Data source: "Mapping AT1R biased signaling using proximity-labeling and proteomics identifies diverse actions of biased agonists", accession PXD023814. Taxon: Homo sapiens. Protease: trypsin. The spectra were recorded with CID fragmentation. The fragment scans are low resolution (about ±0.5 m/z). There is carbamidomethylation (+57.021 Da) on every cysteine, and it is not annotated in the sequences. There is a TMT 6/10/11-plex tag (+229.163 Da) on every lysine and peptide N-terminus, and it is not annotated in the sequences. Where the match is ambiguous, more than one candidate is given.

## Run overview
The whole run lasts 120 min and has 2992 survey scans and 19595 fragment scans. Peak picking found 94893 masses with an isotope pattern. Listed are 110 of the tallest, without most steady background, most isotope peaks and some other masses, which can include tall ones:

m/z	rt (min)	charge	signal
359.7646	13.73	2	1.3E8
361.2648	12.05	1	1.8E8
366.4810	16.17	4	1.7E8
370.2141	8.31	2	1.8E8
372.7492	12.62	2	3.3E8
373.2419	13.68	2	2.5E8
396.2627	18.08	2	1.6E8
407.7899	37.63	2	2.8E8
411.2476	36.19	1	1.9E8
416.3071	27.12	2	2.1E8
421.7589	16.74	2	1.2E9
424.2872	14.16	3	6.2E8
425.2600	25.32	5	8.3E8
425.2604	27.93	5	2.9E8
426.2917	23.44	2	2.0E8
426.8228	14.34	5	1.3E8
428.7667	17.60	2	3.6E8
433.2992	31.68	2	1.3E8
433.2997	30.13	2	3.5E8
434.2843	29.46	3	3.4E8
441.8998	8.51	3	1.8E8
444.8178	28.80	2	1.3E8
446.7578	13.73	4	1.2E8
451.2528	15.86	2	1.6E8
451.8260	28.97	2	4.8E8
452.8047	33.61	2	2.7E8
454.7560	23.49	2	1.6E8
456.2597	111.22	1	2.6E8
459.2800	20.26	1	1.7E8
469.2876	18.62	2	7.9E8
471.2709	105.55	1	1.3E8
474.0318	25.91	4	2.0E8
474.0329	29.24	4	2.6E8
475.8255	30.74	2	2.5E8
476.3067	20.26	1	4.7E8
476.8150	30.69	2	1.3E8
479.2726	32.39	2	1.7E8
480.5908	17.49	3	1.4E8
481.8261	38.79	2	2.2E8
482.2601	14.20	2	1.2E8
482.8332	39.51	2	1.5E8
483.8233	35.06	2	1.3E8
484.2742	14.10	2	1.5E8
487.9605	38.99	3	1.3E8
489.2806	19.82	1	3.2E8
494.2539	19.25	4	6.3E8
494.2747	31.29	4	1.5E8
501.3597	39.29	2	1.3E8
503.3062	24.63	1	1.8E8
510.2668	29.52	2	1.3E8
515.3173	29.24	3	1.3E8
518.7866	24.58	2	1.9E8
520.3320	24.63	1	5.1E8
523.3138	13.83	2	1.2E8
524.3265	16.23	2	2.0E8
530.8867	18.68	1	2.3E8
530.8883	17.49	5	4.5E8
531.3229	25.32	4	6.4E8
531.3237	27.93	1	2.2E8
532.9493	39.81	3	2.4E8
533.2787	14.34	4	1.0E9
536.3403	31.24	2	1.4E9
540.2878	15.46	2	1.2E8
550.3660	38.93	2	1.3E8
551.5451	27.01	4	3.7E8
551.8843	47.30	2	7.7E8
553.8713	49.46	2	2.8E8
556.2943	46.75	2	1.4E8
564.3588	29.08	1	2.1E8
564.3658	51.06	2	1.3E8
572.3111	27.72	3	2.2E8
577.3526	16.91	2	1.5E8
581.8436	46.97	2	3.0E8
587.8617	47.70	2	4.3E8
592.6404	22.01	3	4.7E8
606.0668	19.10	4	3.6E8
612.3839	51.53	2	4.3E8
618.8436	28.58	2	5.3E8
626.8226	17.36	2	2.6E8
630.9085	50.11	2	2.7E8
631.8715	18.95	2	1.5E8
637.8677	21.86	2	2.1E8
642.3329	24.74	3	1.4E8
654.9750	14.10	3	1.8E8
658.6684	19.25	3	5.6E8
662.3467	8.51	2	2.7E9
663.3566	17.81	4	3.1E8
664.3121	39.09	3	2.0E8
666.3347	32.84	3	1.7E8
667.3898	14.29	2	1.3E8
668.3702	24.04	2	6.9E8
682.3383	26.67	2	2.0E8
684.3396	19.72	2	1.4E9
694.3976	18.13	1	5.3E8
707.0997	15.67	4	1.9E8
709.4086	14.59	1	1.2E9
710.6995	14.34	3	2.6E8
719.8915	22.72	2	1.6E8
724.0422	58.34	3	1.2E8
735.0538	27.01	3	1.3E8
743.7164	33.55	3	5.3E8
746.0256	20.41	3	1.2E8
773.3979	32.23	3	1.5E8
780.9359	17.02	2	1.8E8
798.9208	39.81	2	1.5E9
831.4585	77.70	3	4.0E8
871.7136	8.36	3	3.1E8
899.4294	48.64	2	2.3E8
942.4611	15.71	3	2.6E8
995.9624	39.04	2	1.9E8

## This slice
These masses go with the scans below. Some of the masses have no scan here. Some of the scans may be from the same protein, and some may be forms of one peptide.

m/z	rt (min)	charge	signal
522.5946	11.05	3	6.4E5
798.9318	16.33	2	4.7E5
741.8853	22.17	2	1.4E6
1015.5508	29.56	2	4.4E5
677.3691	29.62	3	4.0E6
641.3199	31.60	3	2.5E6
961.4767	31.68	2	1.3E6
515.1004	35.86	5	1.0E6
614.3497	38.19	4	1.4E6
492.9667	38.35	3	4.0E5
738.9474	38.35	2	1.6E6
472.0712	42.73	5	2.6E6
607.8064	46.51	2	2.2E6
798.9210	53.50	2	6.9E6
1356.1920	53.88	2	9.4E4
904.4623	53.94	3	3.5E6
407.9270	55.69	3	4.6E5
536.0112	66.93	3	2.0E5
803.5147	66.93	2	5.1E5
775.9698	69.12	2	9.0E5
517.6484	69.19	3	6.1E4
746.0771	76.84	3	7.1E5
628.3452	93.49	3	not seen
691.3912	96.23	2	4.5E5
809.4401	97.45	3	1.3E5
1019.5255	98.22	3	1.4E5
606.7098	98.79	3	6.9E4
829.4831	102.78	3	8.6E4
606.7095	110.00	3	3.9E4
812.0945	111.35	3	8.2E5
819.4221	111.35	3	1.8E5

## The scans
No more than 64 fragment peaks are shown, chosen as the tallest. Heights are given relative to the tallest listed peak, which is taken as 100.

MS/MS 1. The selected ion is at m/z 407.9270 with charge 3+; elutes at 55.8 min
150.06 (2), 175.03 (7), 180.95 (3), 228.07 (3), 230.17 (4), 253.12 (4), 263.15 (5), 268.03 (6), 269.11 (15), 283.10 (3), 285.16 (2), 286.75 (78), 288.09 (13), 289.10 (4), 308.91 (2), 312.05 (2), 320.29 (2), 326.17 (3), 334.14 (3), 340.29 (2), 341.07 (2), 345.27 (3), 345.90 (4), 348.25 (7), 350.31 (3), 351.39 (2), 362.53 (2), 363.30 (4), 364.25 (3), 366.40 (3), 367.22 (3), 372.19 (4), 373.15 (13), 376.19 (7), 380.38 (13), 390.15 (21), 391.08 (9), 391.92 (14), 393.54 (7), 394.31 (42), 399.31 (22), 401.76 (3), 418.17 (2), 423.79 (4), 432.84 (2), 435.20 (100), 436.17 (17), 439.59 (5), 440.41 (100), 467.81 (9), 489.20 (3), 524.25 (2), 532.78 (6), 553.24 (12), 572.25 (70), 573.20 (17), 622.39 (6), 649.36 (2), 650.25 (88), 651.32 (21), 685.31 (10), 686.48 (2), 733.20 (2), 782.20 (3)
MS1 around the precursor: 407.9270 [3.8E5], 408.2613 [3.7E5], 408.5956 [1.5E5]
Ions assigned: y1 +R at 175.03, y2 +L at 288.09, y3 +F at 435.20, y4 +H at 572.25, y4 2+ at 286.75, y5 +L at 685.31, y6 2+ +P at 391.92, b2 +PL at 440.41, b3 2+ +P at 269.11, b4 +L at 650.25, b5 2+ +H at 394.31, b6 2+ +F at 467.81, b7 2+ +L at 524.25, y3-NH3 at 418.17, y3 iso1 at 436.17, y4 iso1 at 573.20, b4 iso1 at 651.32, y5 iso1 at 686.48
Candidate: PLPLHFLR (confidence 0.99)
From: G2/mitotic-specific cyclin-B1 (CCNB1, P14635) (or a close relative)

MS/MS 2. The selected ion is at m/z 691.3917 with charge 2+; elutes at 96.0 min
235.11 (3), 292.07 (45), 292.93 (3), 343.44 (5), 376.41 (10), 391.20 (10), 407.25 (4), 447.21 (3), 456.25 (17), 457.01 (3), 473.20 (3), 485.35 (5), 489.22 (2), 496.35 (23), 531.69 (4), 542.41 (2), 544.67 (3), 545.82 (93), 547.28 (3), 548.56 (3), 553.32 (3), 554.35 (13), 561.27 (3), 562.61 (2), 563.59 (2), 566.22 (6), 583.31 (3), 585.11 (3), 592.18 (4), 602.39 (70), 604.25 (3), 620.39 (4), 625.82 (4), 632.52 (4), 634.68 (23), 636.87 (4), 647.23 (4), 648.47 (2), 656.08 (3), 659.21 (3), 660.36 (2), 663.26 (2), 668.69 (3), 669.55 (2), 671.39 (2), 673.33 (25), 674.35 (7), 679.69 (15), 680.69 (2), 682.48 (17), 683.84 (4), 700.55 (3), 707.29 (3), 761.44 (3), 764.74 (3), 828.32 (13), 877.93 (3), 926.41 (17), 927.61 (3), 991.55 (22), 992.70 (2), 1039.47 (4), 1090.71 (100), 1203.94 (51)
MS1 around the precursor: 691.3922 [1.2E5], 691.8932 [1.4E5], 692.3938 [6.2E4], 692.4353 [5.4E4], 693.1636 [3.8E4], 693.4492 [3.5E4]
Ions assigned: y2 +LC at 292.07, y3 +V at 391.20, y4 +Y at 554.35, y7 +PFQ at 926.41, y8 +L at 1039.47, b1 +I at 343.44, b2 +L at 456.25, b3 +P at 553.32, b4 +F at 700.55, b5 +Q at 828.32, b6 +Y at 991.55, b7 +V at 1090.71, b8 +L at 1203.94, y7 iso1 at 927.61, b6 iso1 at 992.70
Candidate: ILPFQYVLC (confidence 0.99)
From: Alpha-globin transcription factor CP2 (TFCP2, Q12800)

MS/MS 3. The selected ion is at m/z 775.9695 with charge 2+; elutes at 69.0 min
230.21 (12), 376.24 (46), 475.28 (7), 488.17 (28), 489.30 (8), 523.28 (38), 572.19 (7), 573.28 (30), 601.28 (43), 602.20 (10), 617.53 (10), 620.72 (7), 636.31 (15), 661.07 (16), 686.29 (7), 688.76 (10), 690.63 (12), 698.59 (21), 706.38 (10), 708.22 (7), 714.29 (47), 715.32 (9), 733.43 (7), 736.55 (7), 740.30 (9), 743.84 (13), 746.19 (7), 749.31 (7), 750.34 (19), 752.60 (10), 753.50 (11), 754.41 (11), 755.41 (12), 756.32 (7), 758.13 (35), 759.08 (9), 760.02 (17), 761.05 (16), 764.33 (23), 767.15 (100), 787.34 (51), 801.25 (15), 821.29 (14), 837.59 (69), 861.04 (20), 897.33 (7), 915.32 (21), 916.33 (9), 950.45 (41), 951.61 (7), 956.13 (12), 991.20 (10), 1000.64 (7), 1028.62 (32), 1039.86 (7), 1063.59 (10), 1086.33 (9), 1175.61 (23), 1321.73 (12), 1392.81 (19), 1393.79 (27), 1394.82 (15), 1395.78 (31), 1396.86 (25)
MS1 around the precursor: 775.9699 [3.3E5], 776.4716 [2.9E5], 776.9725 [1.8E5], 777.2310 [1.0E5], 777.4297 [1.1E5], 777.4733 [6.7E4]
Ions assigned: y1 +K at 376.24, y2 +F at 523.28, y3 +L at 636.31, y4 +N at 750.34, y5 +S at 837.59, y6 +I at 950.45, y7 +I at 1063.59, b3 +GSN at 488.17, b4 +I at 601.28, b5 +I at 714.29, b6 +S at 801.25, b7 +N at 915.32, b8 +L at 1028.62, b9 +F at 1175.61, y4-NH3 at 733.43, b7-H2O at 897.33, a4 at 573.28, a5 at 686.29, a8 at 1000.64, precursor-H2O 2+ at 767.15, b3 iso1 at 489.30, b4 iso1 at 602.20, b5 iso1 at 715.32, b7 iso1 at 916.33, y6 iso1 at 951.61
Candidate: GSNIISNLFK (confidence 0.99)
From: CD81 antigen (CD81, P60033)

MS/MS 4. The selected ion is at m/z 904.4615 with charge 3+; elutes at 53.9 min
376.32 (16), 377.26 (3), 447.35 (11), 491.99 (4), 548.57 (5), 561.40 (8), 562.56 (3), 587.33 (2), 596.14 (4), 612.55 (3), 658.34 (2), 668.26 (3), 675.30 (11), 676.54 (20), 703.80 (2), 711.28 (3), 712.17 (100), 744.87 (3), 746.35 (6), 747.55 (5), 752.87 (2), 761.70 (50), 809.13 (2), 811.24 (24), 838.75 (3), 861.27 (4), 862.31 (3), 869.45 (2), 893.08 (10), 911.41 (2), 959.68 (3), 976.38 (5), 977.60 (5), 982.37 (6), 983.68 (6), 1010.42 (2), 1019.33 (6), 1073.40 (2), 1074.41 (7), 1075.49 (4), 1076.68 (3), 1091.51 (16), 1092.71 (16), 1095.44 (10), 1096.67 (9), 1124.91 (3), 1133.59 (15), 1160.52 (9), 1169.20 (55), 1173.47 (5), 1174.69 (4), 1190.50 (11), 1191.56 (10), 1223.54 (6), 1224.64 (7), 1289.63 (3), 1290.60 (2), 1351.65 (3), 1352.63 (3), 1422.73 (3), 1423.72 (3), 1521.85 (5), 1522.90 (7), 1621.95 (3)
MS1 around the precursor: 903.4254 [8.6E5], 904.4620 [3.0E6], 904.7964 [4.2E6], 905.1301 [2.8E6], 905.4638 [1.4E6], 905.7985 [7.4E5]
Ions assigned: y1 +K at 376.32, y2 +A at 447.35, y3 +N at 561.40, y4 +N at 675.30, y5 +A at 746.35, y6 +D at 861.27, y7 +D at 976.38, y8 +D at 1091.51, y9 +V at 1190.50, y10 +V at 1289.63, y12 2+ +QA at 744.87, b3 +QFY at 668.26, b5 +DQ at 911.41, b6 +A at 982.37, b7 +L at 1095.44, b8 +Q at 1223.54, b9 +Q at 1351.65, b9 2+ at 676.54, b10 +A at 1422.73, b10 2+ at 712.17, b11 +V at 1521.85, b11 2+ at 761.70, b12 2+ +V at 811.24, y4-NH3 at 658.34, y8-H2O at 1073.40, y8-NH3 at 1074.41, y9-NH3 at 1173.47, y1 iso1 at 377.26, y3 iso1 at 562.56, y6 iso1 at 862.31, y8-NH3 iso1 at 1075.49, y10 iso1 at 1290.60
Candidate: QFYDQALQQAVVDDDANNAK (confidence 0.99)
From: CD81 antigen (CD81, P60033)

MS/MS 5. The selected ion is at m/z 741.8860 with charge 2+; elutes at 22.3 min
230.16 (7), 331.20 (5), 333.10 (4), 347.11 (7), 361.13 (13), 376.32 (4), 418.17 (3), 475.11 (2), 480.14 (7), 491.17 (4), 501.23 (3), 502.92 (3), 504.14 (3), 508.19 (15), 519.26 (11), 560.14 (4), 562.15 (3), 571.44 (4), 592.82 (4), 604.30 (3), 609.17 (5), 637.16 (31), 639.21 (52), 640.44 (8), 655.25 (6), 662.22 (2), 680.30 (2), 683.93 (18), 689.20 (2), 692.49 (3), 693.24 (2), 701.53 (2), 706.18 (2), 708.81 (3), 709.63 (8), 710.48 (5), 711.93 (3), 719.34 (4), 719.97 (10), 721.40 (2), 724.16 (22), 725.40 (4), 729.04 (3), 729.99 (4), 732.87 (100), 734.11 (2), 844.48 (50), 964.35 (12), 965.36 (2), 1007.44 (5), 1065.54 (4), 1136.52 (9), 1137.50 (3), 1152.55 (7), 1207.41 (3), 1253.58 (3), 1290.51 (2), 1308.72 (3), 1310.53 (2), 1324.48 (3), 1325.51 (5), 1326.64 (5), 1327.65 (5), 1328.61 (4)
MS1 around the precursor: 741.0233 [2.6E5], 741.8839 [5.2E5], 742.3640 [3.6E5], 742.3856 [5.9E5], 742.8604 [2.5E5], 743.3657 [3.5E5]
Ions assigned: y3 +ATR at 347.11, y5 +YE at 639.21, y8 +PLD at 964.35, y9 +T at 1065.54, y10 +S at 1152.55, b1 +T at 331.20, b2 +S at 418.17, b3 +T at 519.26, b6 +PLD at 844.48, b7 +Y at 1007.44, b8 +E at 1136.52, b9 +A at 1207.41, b10 +T at 1308.72, b3-H2O at 501.23, b10-H2O at 1290.51, a3 at 491.17, precursor-H2O 2+ at 732.87, y8 iso1 at 965.36, b8 iso1 at 1137.50
Candidate: TSTPLDYEATR (confidence 0.99)
From: Protocadherin-7 (PCDH7, O60245)

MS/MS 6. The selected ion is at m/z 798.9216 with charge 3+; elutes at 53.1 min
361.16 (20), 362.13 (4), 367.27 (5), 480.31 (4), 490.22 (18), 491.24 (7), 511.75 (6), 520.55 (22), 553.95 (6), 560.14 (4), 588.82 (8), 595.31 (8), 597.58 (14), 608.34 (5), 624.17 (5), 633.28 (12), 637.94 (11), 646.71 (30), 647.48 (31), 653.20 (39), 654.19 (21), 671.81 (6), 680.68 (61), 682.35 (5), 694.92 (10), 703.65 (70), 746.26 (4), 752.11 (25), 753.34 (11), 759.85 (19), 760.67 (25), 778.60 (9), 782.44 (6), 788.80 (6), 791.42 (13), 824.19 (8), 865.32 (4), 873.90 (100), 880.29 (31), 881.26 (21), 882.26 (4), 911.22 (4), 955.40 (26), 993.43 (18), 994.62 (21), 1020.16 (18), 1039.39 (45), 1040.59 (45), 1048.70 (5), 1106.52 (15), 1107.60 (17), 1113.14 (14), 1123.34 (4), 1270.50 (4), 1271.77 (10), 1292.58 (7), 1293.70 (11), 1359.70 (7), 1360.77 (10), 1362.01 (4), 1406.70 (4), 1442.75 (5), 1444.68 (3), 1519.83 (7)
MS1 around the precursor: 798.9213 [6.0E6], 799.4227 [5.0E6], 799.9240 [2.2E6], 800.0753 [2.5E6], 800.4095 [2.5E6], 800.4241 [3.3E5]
Ions assigned: no assignments
Candidate: no confident match

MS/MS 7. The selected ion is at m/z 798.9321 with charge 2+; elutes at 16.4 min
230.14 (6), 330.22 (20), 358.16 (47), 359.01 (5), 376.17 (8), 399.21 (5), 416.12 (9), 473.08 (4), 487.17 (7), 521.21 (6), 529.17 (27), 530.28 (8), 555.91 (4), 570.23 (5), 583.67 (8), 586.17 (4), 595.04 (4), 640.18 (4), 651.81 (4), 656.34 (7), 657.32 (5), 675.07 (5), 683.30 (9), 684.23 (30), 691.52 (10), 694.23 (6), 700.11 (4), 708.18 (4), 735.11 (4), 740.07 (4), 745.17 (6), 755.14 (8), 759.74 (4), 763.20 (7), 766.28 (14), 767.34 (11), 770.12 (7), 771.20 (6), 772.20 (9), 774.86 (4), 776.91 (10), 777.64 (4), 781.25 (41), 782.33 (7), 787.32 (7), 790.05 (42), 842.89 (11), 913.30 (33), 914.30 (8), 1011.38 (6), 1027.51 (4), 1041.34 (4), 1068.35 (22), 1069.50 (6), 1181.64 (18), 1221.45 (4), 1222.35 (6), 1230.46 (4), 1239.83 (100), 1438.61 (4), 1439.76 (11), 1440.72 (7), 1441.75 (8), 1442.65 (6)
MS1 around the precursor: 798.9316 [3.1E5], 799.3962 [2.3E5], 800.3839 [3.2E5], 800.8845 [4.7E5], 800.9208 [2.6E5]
Ions assigned: y4 at 416.12, y5 +L at 529.17, y7 +SE at 745.17, y9 +PA at 913.30, y10 +Q at 1041.34, y10 2+ at 521.21, y12 +PT at 1239.83, b1 +Q at 358.16, b4 +PTQ at 684.23, b5 +P at 781.25, b8 +ASE at 1068.35, b9 +L at 1181.64, y4-NH3 at 399.21, y6-H2O at 640.18, y12-H2O at 1221.45, b5-H2O at 763.20, a1 at 330.22, a4 at 656.34, precursor-H2O 2+ at 790.05, b1 iso1 at 359.01, y5 iso1 at 530.28, b5 iso1 at 782.33, y9 iso1 at 914.30, b8 iso1 at 1069.50
Candidate: QPTQPASELPSGR (confidence 0.99)
From: Leucine-zipper-like transcriptional regulator 1 (LZTR1, Q8N653)

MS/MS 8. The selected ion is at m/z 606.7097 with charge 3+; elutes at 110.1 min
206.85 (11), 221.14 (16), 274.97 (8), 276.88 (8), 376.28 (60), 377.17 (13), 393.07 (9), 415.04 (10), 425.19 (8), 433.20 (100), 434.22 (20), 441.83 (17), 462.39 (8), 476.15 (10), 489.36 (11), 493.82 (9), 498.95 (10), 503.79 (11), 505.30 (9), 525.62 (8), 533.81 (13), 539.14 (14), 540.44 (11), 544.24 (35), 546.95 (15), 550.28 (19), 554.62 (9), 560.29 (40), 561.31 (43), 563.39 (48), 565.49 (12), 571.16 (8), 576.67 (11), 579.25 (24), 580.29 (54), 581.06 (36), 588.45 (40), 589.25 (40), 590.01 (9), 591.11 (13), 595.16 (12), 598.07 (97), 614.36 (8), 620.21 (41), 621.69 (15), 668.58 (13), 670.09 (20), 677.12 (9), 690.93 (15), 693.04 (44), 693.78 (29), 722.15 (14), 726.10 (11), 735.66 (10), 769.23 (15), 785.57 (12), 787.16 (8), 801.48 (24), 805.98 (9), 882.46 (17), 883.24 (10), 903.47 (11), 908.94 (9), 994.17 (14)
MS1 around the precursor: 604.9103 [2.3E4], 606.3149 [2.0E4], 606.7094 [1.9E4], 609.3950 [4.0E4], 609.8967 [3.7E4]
Ions assigned: y1 +K at 376.28, y2 +G at 433.20, y3 +F at 580.29, b3 +ELV at 571.16, b5 +VV at 769.23, b6 +L at 882.46, b6 2+ at 441.83, b7 2+ +N at 498.95, b8 2+ +E at 563.39, b9 2+ +L at 620.21, b10 2+ or y4 at 693.04, y1 iso1 at 377.17, y2 iso1 at 434.22
Candidate: ELVVVLNELFGK (confidence 0.99)
From: Adenylate cyclase type 7 (ADCY7, P51828)

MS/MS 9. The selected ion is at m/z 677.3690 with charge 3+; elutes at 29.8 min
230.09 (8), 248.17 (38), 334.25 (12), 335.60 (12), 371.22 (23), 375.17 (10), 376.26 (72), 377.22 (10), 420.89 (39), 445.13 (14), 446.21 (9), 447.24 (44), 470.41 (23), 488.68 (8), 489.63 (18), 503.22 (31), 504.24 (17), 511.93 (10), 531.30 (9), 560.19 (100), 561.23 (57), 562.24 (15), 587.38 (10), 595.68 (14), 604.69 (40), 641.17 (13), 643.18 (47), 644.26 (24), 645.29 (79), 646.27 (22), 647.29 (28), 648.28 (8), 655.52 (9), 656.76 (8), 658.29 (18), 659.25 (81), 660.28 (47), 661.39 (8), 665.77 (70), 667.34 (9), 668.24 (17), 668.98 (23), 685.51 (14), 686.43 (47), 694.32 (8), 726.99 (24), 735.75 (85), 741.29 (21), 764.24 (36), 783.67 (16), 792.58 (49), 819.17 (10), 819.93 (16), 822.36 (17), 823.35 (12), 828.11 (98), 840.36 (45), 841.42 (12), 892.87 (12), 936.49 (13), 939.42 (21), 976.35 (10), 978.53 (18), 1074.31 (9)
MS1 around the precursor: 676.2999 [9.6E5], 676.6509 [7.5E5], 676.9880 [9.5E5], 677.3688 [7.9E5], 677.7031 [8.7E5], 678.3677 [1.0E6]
Compared with scan 4, this peptide measures about 681.28 Da lighter. The peaks in common include that scan's y1, y2 and y7. Shifted by that mass, divided by the ion's charge: scan 4's b10 to 741.29 (b5 here), b11 to 840.36 (b6 here), b12 2+ to 470.41 (b7 2+ here).
Ions assigned: y1 +K at 376.26, y2 +A at 447.24, y7 at 976.35, y7 2+ at 488.68, y9 2+ +VD at 595.68, y10 2+ +V at 645.29, b5 at 741.29, b6 +V at 840.36, b7 +V at 939.42, b7 2+ at 470.41, b10 2+ +DDD at 643.18, b13 2+ +ANN at 792.58, b14 2+ +A at 828.11, y4-NH3 at 658.29, b6-H2O at 822.36, y1 iso1 at 377.22, b6 iso1 at 841.42
Candidate: ALQQAVVDDDANNAK (confidence 0.99)
From: CD81 antigen (CD81, P60033)

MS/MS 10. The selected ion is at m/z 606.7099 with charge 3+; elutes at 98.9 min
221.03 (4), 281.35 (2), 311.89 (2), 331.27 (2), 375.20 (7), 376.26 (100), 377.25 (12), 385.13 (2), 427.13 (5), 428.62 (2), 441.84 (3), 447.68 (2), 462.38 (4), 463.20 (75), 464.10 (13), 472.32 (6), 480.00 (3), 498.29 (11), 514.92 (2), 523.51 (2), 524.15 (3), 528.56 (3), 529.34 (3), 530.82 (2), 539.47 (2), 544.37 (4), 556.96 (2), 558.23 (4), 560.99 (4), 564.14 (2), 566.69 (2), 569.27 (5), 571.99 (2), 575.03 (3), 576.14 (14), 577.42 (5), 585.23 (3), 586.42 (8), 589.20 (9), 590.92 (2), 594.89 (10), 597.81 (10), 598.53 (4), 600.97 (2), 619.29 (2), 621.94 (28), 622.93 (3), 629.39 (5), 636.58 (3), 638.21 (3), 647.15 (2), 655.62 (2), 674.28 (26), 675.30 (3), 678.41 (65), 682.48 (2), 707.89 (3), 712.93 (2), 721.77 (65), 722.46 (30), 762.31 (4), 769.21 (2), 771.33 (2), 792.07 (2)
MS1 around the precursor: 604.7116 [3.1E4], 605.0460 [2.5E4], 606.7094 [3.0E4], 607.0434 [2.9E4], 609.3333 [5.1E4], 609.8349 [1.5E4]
Ions assigned: y1 +K at 376.26, y2 +S at 463.20, y3 +L at 576.14, y5 +DA at 762.31, b4 at 674.28, b9 2+ at 586.42, b10 2+ +A at 621.94, b11 2+ +L at 678.41, y3-H2O at 558.23, b12 2+ or y12 2+ at 721.77, y2 iso1 at 464.10, b4 iso1 at 675.30
Candidate: FALIPTALDALSK (confidence 0.85); alternatively FALLPTALDALSK (confidence 0.10)
From: Ubiquitin carboxyl-terminal hydrolase 9X (USP9X, Q93008) (or a close relative)

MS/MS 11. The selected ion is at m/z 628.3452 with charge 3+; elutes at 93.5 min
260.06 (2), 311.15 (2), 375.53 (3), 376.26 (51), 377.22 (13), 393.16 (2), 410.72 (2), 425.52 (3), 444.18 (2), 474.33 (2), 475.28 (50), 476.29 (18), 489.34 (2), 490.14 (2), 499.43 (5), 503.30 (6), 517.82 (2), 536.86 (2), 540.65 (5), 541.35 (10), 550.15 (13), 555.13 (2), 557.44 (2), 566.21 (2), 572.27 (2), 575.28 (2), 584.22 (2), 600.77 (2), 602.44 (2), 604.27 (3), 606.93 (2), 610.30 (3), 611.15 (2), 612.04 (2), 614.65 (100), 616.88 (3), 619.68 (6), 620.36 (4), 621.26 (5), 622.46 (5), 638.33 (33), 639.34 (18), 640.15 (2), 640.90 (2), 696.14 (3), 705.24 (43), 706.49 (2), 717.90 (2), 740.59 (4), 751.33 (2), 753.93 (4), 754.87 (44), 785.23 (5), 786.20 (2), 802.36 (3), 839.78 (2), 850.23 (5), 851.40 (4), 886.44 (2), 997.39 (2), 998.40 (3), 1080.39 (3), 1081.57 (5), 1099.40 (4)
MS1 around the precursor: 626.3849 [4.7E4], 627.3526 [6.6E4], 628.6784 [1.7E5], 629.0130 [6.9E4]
Ions assigned: y1 +K at 376.26, y2 +V at 475.28, y3 +Y at 638.33, y4 2+ +F at 393.16, y5 +T at 886.44, y10 2+ at 753.93, b4 at 751.33, b5 +V at 850.23, b6 2+ +F at 499.43, b7 2+ +T at 550.15, b9 2+ +FY at 705.24, b10 2+ +V at 754.87, y3-H2O at 620.36, y2 iso1 at 476.29, y3 iso1 at 639.34
Candidate: FMQDVFTFYVK (confidence 0.99)
From: Protocadherin-7 (PCDH7, O60245)

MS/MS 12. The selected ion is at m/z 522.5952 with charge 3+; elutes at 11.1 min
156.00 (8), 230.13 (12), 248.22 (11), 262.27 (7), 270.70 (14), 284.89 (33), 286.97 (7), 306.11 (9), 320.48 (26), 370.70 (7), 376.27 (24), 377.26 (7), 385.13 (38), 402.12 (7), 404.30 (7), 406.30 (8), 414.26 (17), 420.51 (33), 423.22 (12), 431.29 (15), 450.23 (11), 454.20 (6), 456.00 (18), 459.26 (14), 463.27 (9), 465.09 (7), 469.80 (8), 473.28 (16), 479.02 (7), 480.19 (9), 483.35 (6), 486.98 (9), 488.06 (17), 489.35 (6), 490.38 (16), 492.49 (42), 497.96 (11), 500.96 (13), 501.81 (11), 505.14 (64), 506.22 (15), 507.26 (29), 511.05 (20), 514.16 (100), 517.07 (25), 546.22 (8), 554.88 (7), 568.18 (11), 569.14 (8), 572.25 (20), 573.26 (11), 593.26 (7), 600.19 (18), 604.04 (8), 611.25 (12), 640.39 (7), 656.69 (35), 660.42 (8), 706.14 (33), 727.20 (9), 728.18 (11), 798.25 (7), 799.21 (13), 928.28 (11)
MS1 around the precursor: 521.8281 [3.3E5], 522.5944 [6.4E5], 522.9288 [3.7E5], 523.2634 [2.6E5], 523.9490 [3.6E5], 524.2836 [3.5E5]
Ions assigned: y1 +H at 156.00, y6 at 727.20, y7 +A at 798.25, b2 +SN at 431.29, b3 2+ +H at 284.89, b4 2+ +A at 320.48, b5 2+ +E at 385.13, b6 2+ +A at 420.51, b7 2+ +A at 456.00, b9 2+ +QC at 600.19, b10 2+ +L at 656.69, b11 2+ +V at 706.14, b2-NH3 at 414.26, b3 or y10 2+ at 568.18
Candidate: SNHAEAAQCLVH (confidence 0.99)
From: Dedicator of cytokinesis protein 7 (DOCK7, Q96N67)

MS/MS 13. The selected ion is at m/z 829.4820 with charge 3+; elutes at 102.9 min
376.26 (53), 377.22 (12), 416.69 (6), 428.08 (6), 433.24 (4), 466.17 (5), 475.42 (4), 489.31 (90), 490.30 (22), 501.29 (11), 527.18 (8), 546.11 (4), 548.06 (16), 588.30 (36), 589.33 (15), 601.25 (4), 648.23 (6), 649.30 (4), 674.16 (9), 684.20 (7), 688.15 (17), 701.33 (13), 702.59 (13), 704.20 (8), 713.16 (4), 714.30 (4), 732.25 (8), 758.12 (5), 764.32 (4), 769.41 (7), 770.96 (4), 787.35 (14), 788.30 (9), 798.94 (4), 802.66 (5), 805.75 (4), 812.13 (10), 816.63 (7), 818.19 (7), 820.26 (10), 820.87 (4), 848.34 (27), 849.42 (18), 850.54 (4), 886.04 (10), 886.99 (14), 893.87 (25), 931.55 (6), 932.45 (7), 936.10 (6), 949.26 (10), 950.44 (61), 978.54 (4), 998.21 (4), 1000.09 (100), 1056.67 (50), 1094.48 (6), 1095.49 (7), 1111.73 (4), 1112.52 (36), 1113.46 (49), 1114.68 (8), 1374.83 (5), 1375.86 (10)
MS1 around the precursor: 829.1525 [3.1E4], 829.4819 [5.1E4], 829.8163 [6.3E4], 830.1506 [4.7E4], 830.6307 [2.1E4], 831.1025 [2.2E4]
Ions assigned: y1 +K at 376.26, y2 +I at 489.31, y3 +V at 588.30, y4 +L at 701.33, y10 at 1374.83, y10 2+ at 688.15, y11 2+ +Y at 769.41, b3 +SAI at 501.29, b4 +F at 648.23, b7 +SIT at 949.26, b8 +Y at 1112.52, b14 2+ at 893.87, b15 2+ +L at 950.44, b8-H2O at 1094.48, b6 or y5 at 848.34, y1 iso1 at 377.22, y2 iso1 at 490.30, y3 iso1 at 589.33
Candidate: SAIFSITYPSQDVFLVIK (confidence 0.99)
From: Dedicator of cytokinesis protein 7 (DOCK7, Q96N67)

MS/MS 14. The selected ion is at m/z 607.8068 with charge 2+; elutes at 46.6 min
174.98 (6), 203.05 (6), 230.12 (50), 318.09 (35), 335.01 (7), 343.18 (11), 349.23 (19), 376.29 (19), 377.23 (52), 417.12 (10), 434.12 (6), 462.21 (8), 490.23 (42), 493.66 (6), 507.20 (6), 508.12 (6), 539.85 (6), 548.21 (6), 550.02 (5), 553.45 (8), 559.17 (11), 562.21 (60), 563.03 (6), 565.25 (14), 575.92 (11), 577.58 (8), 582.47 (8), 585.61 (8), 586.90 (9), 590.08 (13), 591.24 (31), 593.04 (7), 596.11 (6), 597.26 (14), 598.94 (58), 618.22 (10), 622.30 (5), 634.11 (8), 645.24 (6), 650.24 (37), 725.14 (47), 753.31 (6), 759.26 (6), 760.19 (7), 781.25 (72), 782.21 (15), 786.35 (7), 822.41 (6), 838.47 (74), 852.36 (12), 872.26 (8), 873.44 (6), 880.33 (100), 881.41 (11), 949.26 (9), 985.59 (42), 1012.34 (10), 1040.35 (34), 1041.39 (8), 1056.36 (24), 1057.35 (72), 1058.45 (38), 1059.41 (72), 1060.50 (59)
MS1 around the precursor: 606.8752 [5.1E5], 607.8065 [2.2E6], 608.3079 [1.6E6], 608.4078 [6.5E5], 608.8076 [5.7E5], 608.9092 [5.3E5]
Ions assigned: y1 +R at 174.98, y2 +C at 335.01, y3 +V at 434.12, y4 +M at 565.25, y5 +C at 725.14, y6 +L at 838.47, b1 +F at 377.23, b2 +L at 490.23, b3 +C at 650.24, b4 +M at 781.25, b5 +V at 880.33, b6 +C at 1040.35, y3-NH3 at 417.12, y4-NH3 at 548.21, a1 at 349.23, a2 at 462.21, a3 at 622.30, a4 at 753.31, a5 at 852.36, precursor-H2O 2+ at 598.94, b4 iso1 at 782.21, b5 iso1 at 881.41, b6 iso1 at 1041.39
Candidate: FLCMVCR (confidence 0.99)
From: Cysteine and glycine-rich protein 2 (CSRP2, Q16527)

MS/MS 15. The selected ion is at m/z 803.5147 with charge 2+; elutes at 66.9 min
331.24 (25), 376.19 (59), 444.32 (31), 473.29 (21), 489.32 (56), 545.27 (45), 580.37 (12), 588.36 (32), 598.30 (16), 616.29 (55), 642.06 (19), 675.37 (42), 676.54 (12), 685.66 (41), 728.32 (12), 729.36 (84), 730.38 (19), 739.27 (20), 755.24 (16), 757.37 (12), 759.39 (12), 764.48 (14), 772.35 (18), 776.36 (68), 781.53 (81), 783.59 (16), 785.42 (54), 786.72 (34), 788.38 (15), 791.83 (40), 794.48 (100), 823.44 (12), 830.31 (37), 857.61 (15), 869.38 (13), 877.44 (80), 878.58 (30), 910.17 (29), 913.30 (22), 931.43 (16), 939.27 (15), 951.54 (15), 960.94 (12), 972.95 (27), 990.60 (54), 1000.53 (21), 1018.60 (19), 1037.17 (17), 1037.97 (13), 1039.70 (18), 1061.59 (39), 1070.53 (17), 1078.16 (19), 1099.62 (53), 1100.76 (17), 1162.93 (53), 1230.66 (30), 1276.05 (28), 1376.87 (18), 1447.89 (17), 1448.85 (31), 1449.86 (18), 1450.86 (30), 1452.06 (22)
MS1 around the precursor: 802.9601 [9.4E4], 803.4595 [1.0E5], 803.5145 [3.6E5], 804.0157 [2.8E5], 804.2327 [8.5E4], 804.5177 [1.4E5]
Ions assigned: y1 +K at 376.19, y2 +L at 489.32, y3 +V at 588.36, y4 +S at 675.37, y5 +T at 776.36, y6 +T at 877.44, y7 +L at 990.60, y8 +A at 1061.59, b1 +T at 331.24, b2 +L at 444.32, b3 +T at 545.27, b4 +A at 616.29, b5 +L at 729.36, b6 +T at 830.31, b7 +T at 931.43, b8 +S at 1018.60, b10 +VL at 1230.66, y5-NH3 at 759.39, b4-H2O at 598.30, b8-H2O at 1000.53, b9-H2O at 1099.62, precursor-H2O 2+ at 794.48, y4 iso1 at 676.54, b5 iso1 at 730.38, y6 iso1 at 878.58, b9-H2O iso1 at 1100.76
Candidate: TLTALTTSVLK (confidence 0.99)
From: CD81 antigen (CD81, P60033)

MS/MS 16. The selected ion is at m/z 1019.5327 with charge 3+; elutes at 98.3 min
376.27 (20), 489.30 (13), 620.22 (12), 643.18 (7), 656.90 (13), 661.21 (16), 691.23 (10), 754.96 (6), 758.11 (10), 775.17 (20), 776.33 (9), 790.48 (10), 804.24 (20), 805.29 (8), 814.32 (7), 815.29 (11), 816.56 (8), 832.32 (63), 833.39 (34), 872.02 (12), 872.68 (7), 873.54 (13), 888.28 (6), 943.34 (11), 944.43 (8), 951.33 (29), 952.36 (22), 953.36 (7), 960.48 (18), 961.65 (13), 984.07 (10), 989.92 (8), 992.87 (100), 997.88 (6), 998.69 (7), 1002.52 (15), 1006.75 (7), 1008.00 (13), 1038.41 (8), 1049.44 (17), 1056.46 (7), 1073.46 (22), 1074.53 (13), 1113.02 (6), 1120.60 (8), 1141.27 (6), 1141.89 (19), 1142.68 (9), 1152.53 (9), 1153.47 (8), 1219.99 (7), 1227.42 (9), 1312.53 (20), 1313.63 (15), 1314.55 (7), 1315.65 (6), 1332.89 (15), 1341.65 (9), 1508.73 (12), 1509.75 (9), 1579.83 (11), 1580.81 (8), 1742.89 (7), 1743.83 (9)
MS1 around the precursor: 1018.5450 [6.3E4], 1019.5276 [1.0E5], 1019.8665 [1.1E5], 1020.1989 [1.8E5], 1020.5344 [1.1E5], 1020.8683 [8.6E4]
Ions assigned: y1 +K at 376.27, y2 +L at 489.30, y4 +GD at 661.21, y6 +GN at 832.32, y7 +Q at 960.48, y8 +L at 1073.46, b3 +CMV at 620.22, b4 +A at 691.23, b5 +L at 804.24, b6 +F at 951.33, b7 +S at 1038.41, b8 +N at 1152.53, b9 +C at 1312.53, b9 2+ at 656.90, b11 +PV at 1508.73, b11 2+ at 754.96, b12 +A at 1579.83, b12 2+ at 790.48, b13 +Y at 1742.89, b13 2+ at 872.02, b15 2+ +QI at 992.87, b16 2+ +L at 1049.44, b17 2+ +Q at 1113.02, b18 2+ +G at 1141.89, b20 2+ +NG at 1227.42, b22 2+ +DL at 1341.65, y4-H2O at 643.18, y6-H2O at 814.32, y7-NH3 at 943.34, y8-NH3 at 1056.46, y12 2+ or y5 at 775.17, y6-NH3 or y13-H2O 2+ at 815.29, b5 iso1 at 805.29, y6 iso1 at 833.39, y7-NH3 iso1 at 944.43, y7 iso1 at 961.65, y8 iso1 at 1074.53, b8 iso1 at 1153.47, b9 iso1 at 1313.63, b11 iso1 at 1509.75, b12 iso1 at 1580.81, b13 iso1 at 1743.83
Candidate: CMVALFSNCPVAYQILQGNGDLK (confidence 0.99)
From: Ubiquitin carboxyl-terminal hydrolase 9X (USP9X, Q93008)

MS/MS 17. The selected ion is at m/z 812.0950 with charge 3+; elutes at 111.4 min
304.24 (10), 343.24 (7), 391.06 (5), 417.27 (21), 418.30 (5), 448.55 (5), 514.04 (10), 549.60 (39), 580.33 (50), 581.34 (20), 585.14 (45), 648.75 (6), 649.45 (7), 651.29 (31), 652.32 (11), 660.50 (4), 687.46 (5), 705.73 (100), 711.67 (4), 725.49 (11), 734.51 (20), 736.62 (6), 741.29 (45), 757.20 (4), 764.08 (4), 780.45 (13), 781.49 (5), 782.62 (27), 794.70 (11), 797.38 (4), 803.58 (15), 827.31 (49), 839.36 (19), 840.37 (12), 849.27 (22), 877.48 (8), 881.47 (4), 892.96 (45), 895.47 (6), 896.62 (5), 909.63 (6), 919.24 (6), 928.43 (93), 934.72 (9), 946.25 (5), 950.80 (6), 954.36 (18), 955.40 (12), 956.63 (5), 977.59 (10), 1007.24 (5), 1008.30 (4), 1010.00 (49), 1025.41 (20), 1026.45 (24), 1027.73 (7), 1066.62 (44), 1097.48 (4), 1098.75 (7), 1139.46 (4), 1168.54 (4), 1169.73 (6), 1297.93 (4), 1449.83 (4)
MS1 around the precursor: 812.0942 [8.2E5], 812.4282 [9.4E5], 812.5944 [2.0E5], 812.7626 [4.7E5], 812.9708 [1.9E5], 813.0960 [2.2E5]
Ions assigned: y2 +ER at 304.24, y3 +I at 417.27, y4 +Y at 580.33, y5 +A at 651.29, y7 +GM at 839.36, y8 +D at 954.36, y9 +A at 1025.41, b1 +L at 343.24, b5 at 780.45, b6 +D at 895.47, b7 +M at 1026.45, b8 +A at 1097.48, b9 +A at 1168.54, b10 2+ +Q at 648.75, b11 2+ +I at 705.73, b12 2+ +A at 741.29, b15 2+ +DGM at 892.96, b16 2+ +A at 928.43, b17 2+ +Y at 1010.00, y16 2+ or b6-H2O at 877.48, y3 iso1 at 418.30, y4 iso1 at 581.34, y5 iso1 at 652.32, b5 iso1 at 781.49, y7 iso1 at 840.37, y8 iso1 at 955.40
Candidate: LPQLVDMAAQIADGMAYIER (confidence 0.99)
From: Tyrosine-protein kinase Yes (YES1, P07947)

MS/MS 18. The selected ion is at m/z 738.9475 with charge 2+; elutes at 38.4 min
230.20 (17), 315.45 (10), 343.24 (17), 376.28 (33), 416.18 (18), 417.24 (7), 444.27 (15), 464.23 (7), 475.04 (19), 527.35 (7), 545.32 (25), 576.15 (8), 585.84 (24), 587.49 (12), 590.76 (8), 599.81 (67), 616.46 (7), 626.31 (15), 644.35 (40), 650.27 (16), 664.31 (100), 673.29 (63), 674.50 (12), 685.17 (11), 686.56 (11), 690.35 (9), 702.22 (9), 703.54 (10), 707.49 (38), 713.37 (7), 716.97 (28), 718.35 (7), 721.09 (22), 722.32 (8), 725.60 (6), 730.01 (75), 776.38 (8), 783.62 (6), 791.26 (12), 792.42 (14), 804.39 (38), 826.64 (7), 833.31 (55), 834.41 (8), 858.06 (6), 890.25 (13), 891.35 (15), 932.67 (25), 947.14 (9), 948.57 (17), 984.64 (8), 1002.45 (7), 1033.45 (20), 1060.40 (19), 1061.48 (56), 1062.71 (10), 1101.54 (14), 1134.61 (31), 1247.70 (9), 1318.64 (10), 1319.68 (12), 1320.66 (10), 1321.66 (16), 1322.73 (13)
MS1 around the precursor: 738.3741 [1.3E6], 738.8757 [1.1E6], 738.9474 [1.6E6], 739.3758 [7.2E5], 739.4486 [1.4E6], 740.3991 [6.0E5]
Ions assigned: y1 +K at 376.28, y2 +V at 475.04, y3 +T at 576.15, y4 +P at 673.29, y5 +C at 833.31, y6 +V at 932.67, y7 +T at 1033.45, y8 +T at 1134.61, b1 +L at 343.24, b2 +T at 444.27, b3 +T at 545.32, b4 +V at 644.35, b5 +C at 804.39, b7 +PT at 1002.45, b8 +V at 1101.54, b3-H2O at 527.35, b4-H2O at 626.31, b7-H2O at 984.64, a2 at 416.18, a4 at 616.46, a5 at 776.38, precursor-H2O 2+ at 730.01, y5 iso1 at 834.41
Candidate: LTTVCPTVK (confidence 0.99)
From: Tyrosine-protein kinase Yes (YES1, P07947)

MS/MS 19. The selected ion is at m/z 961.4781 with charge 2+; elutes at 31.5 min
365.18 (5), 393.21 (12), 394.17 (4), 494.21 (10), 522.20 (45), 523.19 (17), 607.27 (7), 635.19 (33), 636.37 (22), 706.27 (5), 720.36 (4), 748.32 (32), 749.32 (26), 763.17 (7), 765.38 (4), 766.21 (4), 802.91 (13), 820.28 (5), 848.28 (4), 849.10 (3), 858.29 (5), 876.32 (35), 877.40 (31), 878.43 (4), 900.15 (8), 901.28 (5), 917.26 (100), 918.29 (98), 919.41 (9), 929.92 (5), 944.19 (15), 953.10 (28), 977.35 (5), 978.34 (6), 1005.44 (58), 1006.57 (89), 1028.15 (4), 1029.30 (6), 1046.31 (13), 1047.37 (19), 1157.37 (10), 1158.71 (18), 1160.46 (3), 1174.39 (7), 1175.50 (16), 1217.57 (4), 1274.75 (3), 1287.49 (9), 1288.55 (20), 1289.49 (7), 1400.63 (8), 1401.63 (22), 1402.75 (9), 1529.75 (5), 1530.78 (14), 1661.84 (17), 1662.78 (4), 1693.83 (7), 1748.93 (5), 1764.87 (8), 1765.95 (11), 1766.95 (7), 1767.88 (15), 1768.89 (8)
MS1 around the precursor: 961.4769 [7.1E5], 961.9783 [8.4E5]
Ions assigned: y8 at 706.27, y9 +G at 763.17, y10 +G at 820.28, y11 +P at 917.26, y12 +E at 1046.31, y13 +Q at 1174.39, y14 +L at 1287.49, y15 +L at 1400.63, y16 2+ +E at 765.38, b1 +Y at 393.21, b2 +E at 522.20, b3 +L at 635.19, b4 +L at 748.32, b5 +Q at 876.32, b6 +E at 1005.44, y12-NH3 at 1029.30, y13-NH3 at 1157.37, b5-H2O at 858.29, a1 at 365.18, a2 at 494.21, a3 at 607.27, a4 at 720.36, a5 at 848.28, a6 at 977.35, b1 iso1 at 394.17, b2 iso1 at 523.19
Candidate: YELLQEPGGGGSGGESR (confidence 0.99)
From: Protocadherin-7 (PCDH7, O60245)

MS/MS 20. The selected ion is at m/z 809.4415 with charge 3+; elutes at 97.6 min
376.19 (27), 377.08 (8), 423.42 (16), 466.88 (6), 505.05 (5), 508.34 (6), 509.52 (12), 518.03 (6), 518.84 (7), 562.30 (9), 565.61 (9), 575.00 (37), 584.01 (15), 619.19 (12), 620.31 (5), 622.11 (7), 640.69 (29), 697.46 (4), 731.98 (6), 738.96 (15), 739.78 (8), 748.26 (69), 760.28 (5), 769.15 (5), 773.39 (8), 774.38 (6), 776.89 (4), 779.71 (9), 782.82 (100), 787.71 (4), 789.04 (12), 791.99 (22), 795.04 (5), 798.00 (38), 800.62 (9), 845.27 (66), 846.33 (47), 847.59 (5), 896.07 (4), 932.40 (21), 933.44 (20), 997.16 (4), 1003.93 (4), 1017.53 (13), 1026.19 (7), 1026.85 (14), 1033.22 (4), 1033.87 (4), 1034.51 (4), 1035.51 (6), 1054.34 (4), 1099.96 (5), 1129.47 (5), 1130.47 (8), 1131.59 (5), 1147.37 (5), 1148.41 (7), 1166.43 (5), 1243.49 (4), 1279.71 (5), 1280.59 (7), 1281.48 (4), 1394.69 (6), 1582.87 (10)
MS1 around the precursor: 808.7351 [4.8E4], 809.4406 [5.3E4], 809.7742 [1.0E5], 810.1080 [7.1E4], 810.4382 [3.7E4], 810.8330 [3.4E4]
Ions assigned: y1 +K at 376.19, y2 +W at 562.30, y3 +G at 619.19, y4 +E at 748.26, y5 +P at 845.27, y5 2+ at 423.42, y6 +S at 932.40, y6 2+ at 466.88, y8 +NT at 1147.37, b8 at 1166.43, b8 2+ at 584.01, b9 +L at 1279.71, b9 2+ at 640.69, b10 2+ +N at 697.46, b16 2+ at 1026.19, y8-H2O at 1129.47, y8-NH3 at 1130.47, y9-NH3 at 1243.49, b7-H2O at 1035.51, b8-H2O at 1148.41, b11-H2O 2+ at 738.96, y8-H2O 2+ or y8-NH3 2+ at 565.61, b8-H2O 2+ or a3 at 575.00, y12-H2O 2+ or y12-NH3 2+ at 779.71, y1 iso1 at 377.08, y3 iso1 at 620.31, y8-NH3 iso1 at 1131.59
Candidate: IMEFTTTLLNTSPEGWK (confidence 0.99)
From: DNA-dependent protein kinase catalytic subunit (PRKDC, P78527)

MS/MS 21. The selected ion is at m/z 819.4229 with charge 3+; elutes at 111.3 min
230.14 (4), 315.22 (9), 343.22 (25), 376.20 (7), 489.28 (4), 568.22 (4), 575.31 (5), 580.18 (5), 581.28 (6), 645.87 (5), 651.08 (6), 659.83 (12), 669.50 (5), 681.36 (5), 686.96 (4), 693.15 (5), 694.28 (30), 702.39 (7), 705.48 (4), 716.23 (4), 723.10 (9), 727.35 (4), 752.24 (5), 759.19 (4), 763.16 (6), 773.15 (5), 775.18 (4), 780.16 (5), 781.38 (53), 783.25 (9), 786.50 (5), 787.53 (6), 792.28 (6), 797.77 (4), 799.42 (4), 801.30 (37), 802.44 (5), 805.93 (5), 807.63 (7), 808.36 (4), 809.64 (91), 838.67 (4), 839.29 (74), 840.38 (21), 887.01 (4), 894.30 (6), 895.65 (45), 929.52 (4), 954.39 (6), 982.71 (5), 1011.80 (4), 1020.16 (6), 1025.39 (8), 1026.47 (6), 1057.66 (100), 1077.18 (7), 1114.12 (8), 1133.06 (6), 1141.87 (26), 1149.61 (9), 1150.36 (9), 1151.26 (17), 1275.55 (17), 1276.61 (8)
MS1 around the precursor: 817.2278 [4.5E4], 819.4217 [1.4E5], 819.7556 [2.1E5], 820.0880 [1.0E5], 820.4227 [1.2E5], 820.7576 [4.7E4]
Ions assigned: no assignments
Candidate: unassigned

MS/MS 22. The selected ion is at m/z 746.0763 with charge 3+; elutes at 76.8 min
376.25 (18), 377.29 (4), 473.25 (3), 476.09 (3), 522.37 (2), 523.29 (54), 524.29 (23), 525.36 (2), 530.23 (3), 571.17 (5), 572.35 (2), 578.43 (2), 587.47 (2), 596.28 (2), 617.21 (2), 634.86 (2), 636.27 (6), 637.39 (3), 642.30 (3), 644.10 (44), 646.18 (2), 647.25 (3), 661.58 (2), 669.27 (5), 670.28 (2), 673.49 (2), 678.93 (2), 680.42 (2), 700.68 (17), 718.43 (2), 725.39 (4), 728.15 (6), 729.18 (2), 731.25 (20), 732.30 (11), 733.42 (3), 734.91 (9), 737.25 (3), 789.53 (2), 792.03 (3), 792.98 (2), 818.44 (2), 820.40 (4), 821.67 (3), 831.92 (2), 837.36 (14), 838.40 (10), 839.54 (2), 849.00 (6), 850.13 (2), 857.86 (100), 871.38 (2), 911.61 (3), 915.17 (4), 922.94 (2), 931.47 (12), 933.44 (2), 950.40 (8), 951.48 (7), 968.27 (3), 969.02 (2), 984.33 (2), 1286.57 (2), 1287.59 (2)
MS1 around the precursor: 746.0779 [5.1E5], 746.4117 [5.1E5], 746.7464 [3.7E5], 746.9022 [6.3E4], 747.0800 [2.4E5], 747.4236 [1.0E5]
Relative to scan 3, this peptide measures about 685.28 Da heavier. The peaks in common include scan 3's y1, y2, y3, y5 and y6. Shifted by that mass: scan 3's b4 to 1286.57 (b10 here).
Ions assigned: y1 +K at 376.25, y2 +F at 523.29, y3 +L at 636.27, y5 +SN at 837.36, y6 +I at 950.40, b3 +NNL at 571.17, b4 +C at 731.25, b8 2+ at 530.23, b10 +NI at 1286.57, b10 2+ at 644.10, b11 2+ +I at 700.68, b14 2+ +SNL at 857.86, b15 2+ +F at 931.47, y5-NH3 at 820.40, y6-NH3 at 933.44, b12-H2O 2+ at 734.91, y1 iso1 at 377.29, y2 iso1 at 524.29, b3 iso1 at 572.35, y3 iso1 at 637.39
Candidate: NNLCPSGSNIISNLFK (confidence 0.99)
From: CD81 antigen (CD81, P60033)

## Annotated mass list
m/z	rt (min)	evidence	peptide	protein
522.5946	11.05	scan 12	SNHAEAAQCLVH	DOCK7
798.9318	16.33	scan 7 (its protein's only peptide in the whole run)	QPTQPASELPSGR	LZTR1 (rests on one peptide)
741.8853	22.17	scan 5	TSTPLDYEATR	PCDH7
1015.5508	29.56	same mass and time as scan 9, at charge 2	ALQQAVVDDDANNAK	CD81
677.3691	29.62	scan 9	ALQQAVVDDDANNAK	CD81
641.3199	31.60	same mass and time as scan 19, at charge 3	YELLQEPGGGGSGGESR	PCDH7
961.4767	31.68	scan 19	YELLQEPGGGGSGGESR	PCDH7
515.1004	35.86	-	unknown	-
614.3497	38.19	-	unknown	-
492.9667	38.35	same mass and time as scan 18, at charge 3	LTTVCPTVK	YES1
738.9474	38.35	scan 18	LTTVCPTVK	YES1
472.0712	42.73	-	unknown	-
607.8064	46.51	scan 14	FLCMVCR	CSRP2
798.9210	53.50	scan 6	unknown	-
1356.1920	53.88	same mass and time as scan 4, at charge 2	QFYDQALQQAVVDDDANNAK	CD81
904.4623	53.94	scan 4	QFYDQALQQAVVDDDANNAK	CD81
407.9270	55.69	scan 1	PLPLHFLR	CCNB1 (or a close relative)
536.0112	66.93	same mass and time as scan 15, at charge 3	TLTALTTSVLK	CD81
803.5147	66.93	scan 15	TLTALTTSVLK	CD81
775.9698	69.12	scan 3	GSNIISNLFK	CD81
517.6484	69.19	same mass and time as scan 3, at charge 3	GSNIISNLFK	CD81
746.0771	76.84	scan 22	NNLCPSGSNIISNLFK	CD81
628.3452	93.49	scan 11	FMQDVFTFYVK	PCDH7
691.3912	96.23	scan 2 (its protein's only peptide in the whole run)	ILPFQYVLC	TFCP2 (rests on one peptide)
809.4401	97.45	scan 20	IMEFTTTLLNTSPEGWK	PRKDC
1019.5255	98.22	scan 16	CMVALFSNCPVAYQILQGNGDLK	USP9X
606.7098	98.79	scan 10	FALIPTALDALSK	USP9X (or a close relative)
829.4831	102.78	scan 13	SAIFSITYPSQDVFLVIK	DOCK7
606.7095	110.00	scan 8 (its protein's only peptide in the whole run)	ELVVVLNELFGK	ADCY7 (rests on one peptide)
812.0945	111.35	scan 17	LPQLVDMAAQIADGMAYIER	YES1
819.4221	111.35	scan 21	unknown	-

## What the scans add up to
- Scans 3, 4, 9, 15 and 22: 5 peptides of CD81 antigen (CD81, P60033). These scans cover residues 125-144 and 161-187 of its 236 residues.
- Scans 5, 11 and 19: 3 peptides of Protocadherin-7 (PCDH7, O60245). These scans cover residues 180-196, 489-499 and 639-649 of its 1069 residues.
- Scans 10 and 16: 2 peptides of Ubiquitin carboxyl-terminal hydrolase 9X (USP9X, Q93008). These scans cover residues 1296-1308 and 2390-2412 of its 2554 residues. 1 of the peptides could also come from a close relative.
- Scans 12 and 13: 2 peptides of Dedicator of cytokinesis protein 7 (DOCK7, Q96N67). These scans cover residues 328-345 and 1702-1713 of its 2140 residues.
- Scans 17 and 18: 2 peptides of Tyrosine-protein kinase Yes (YES1, P07947). These scans cover residues 251-259 and 370-389 of its 543 residues.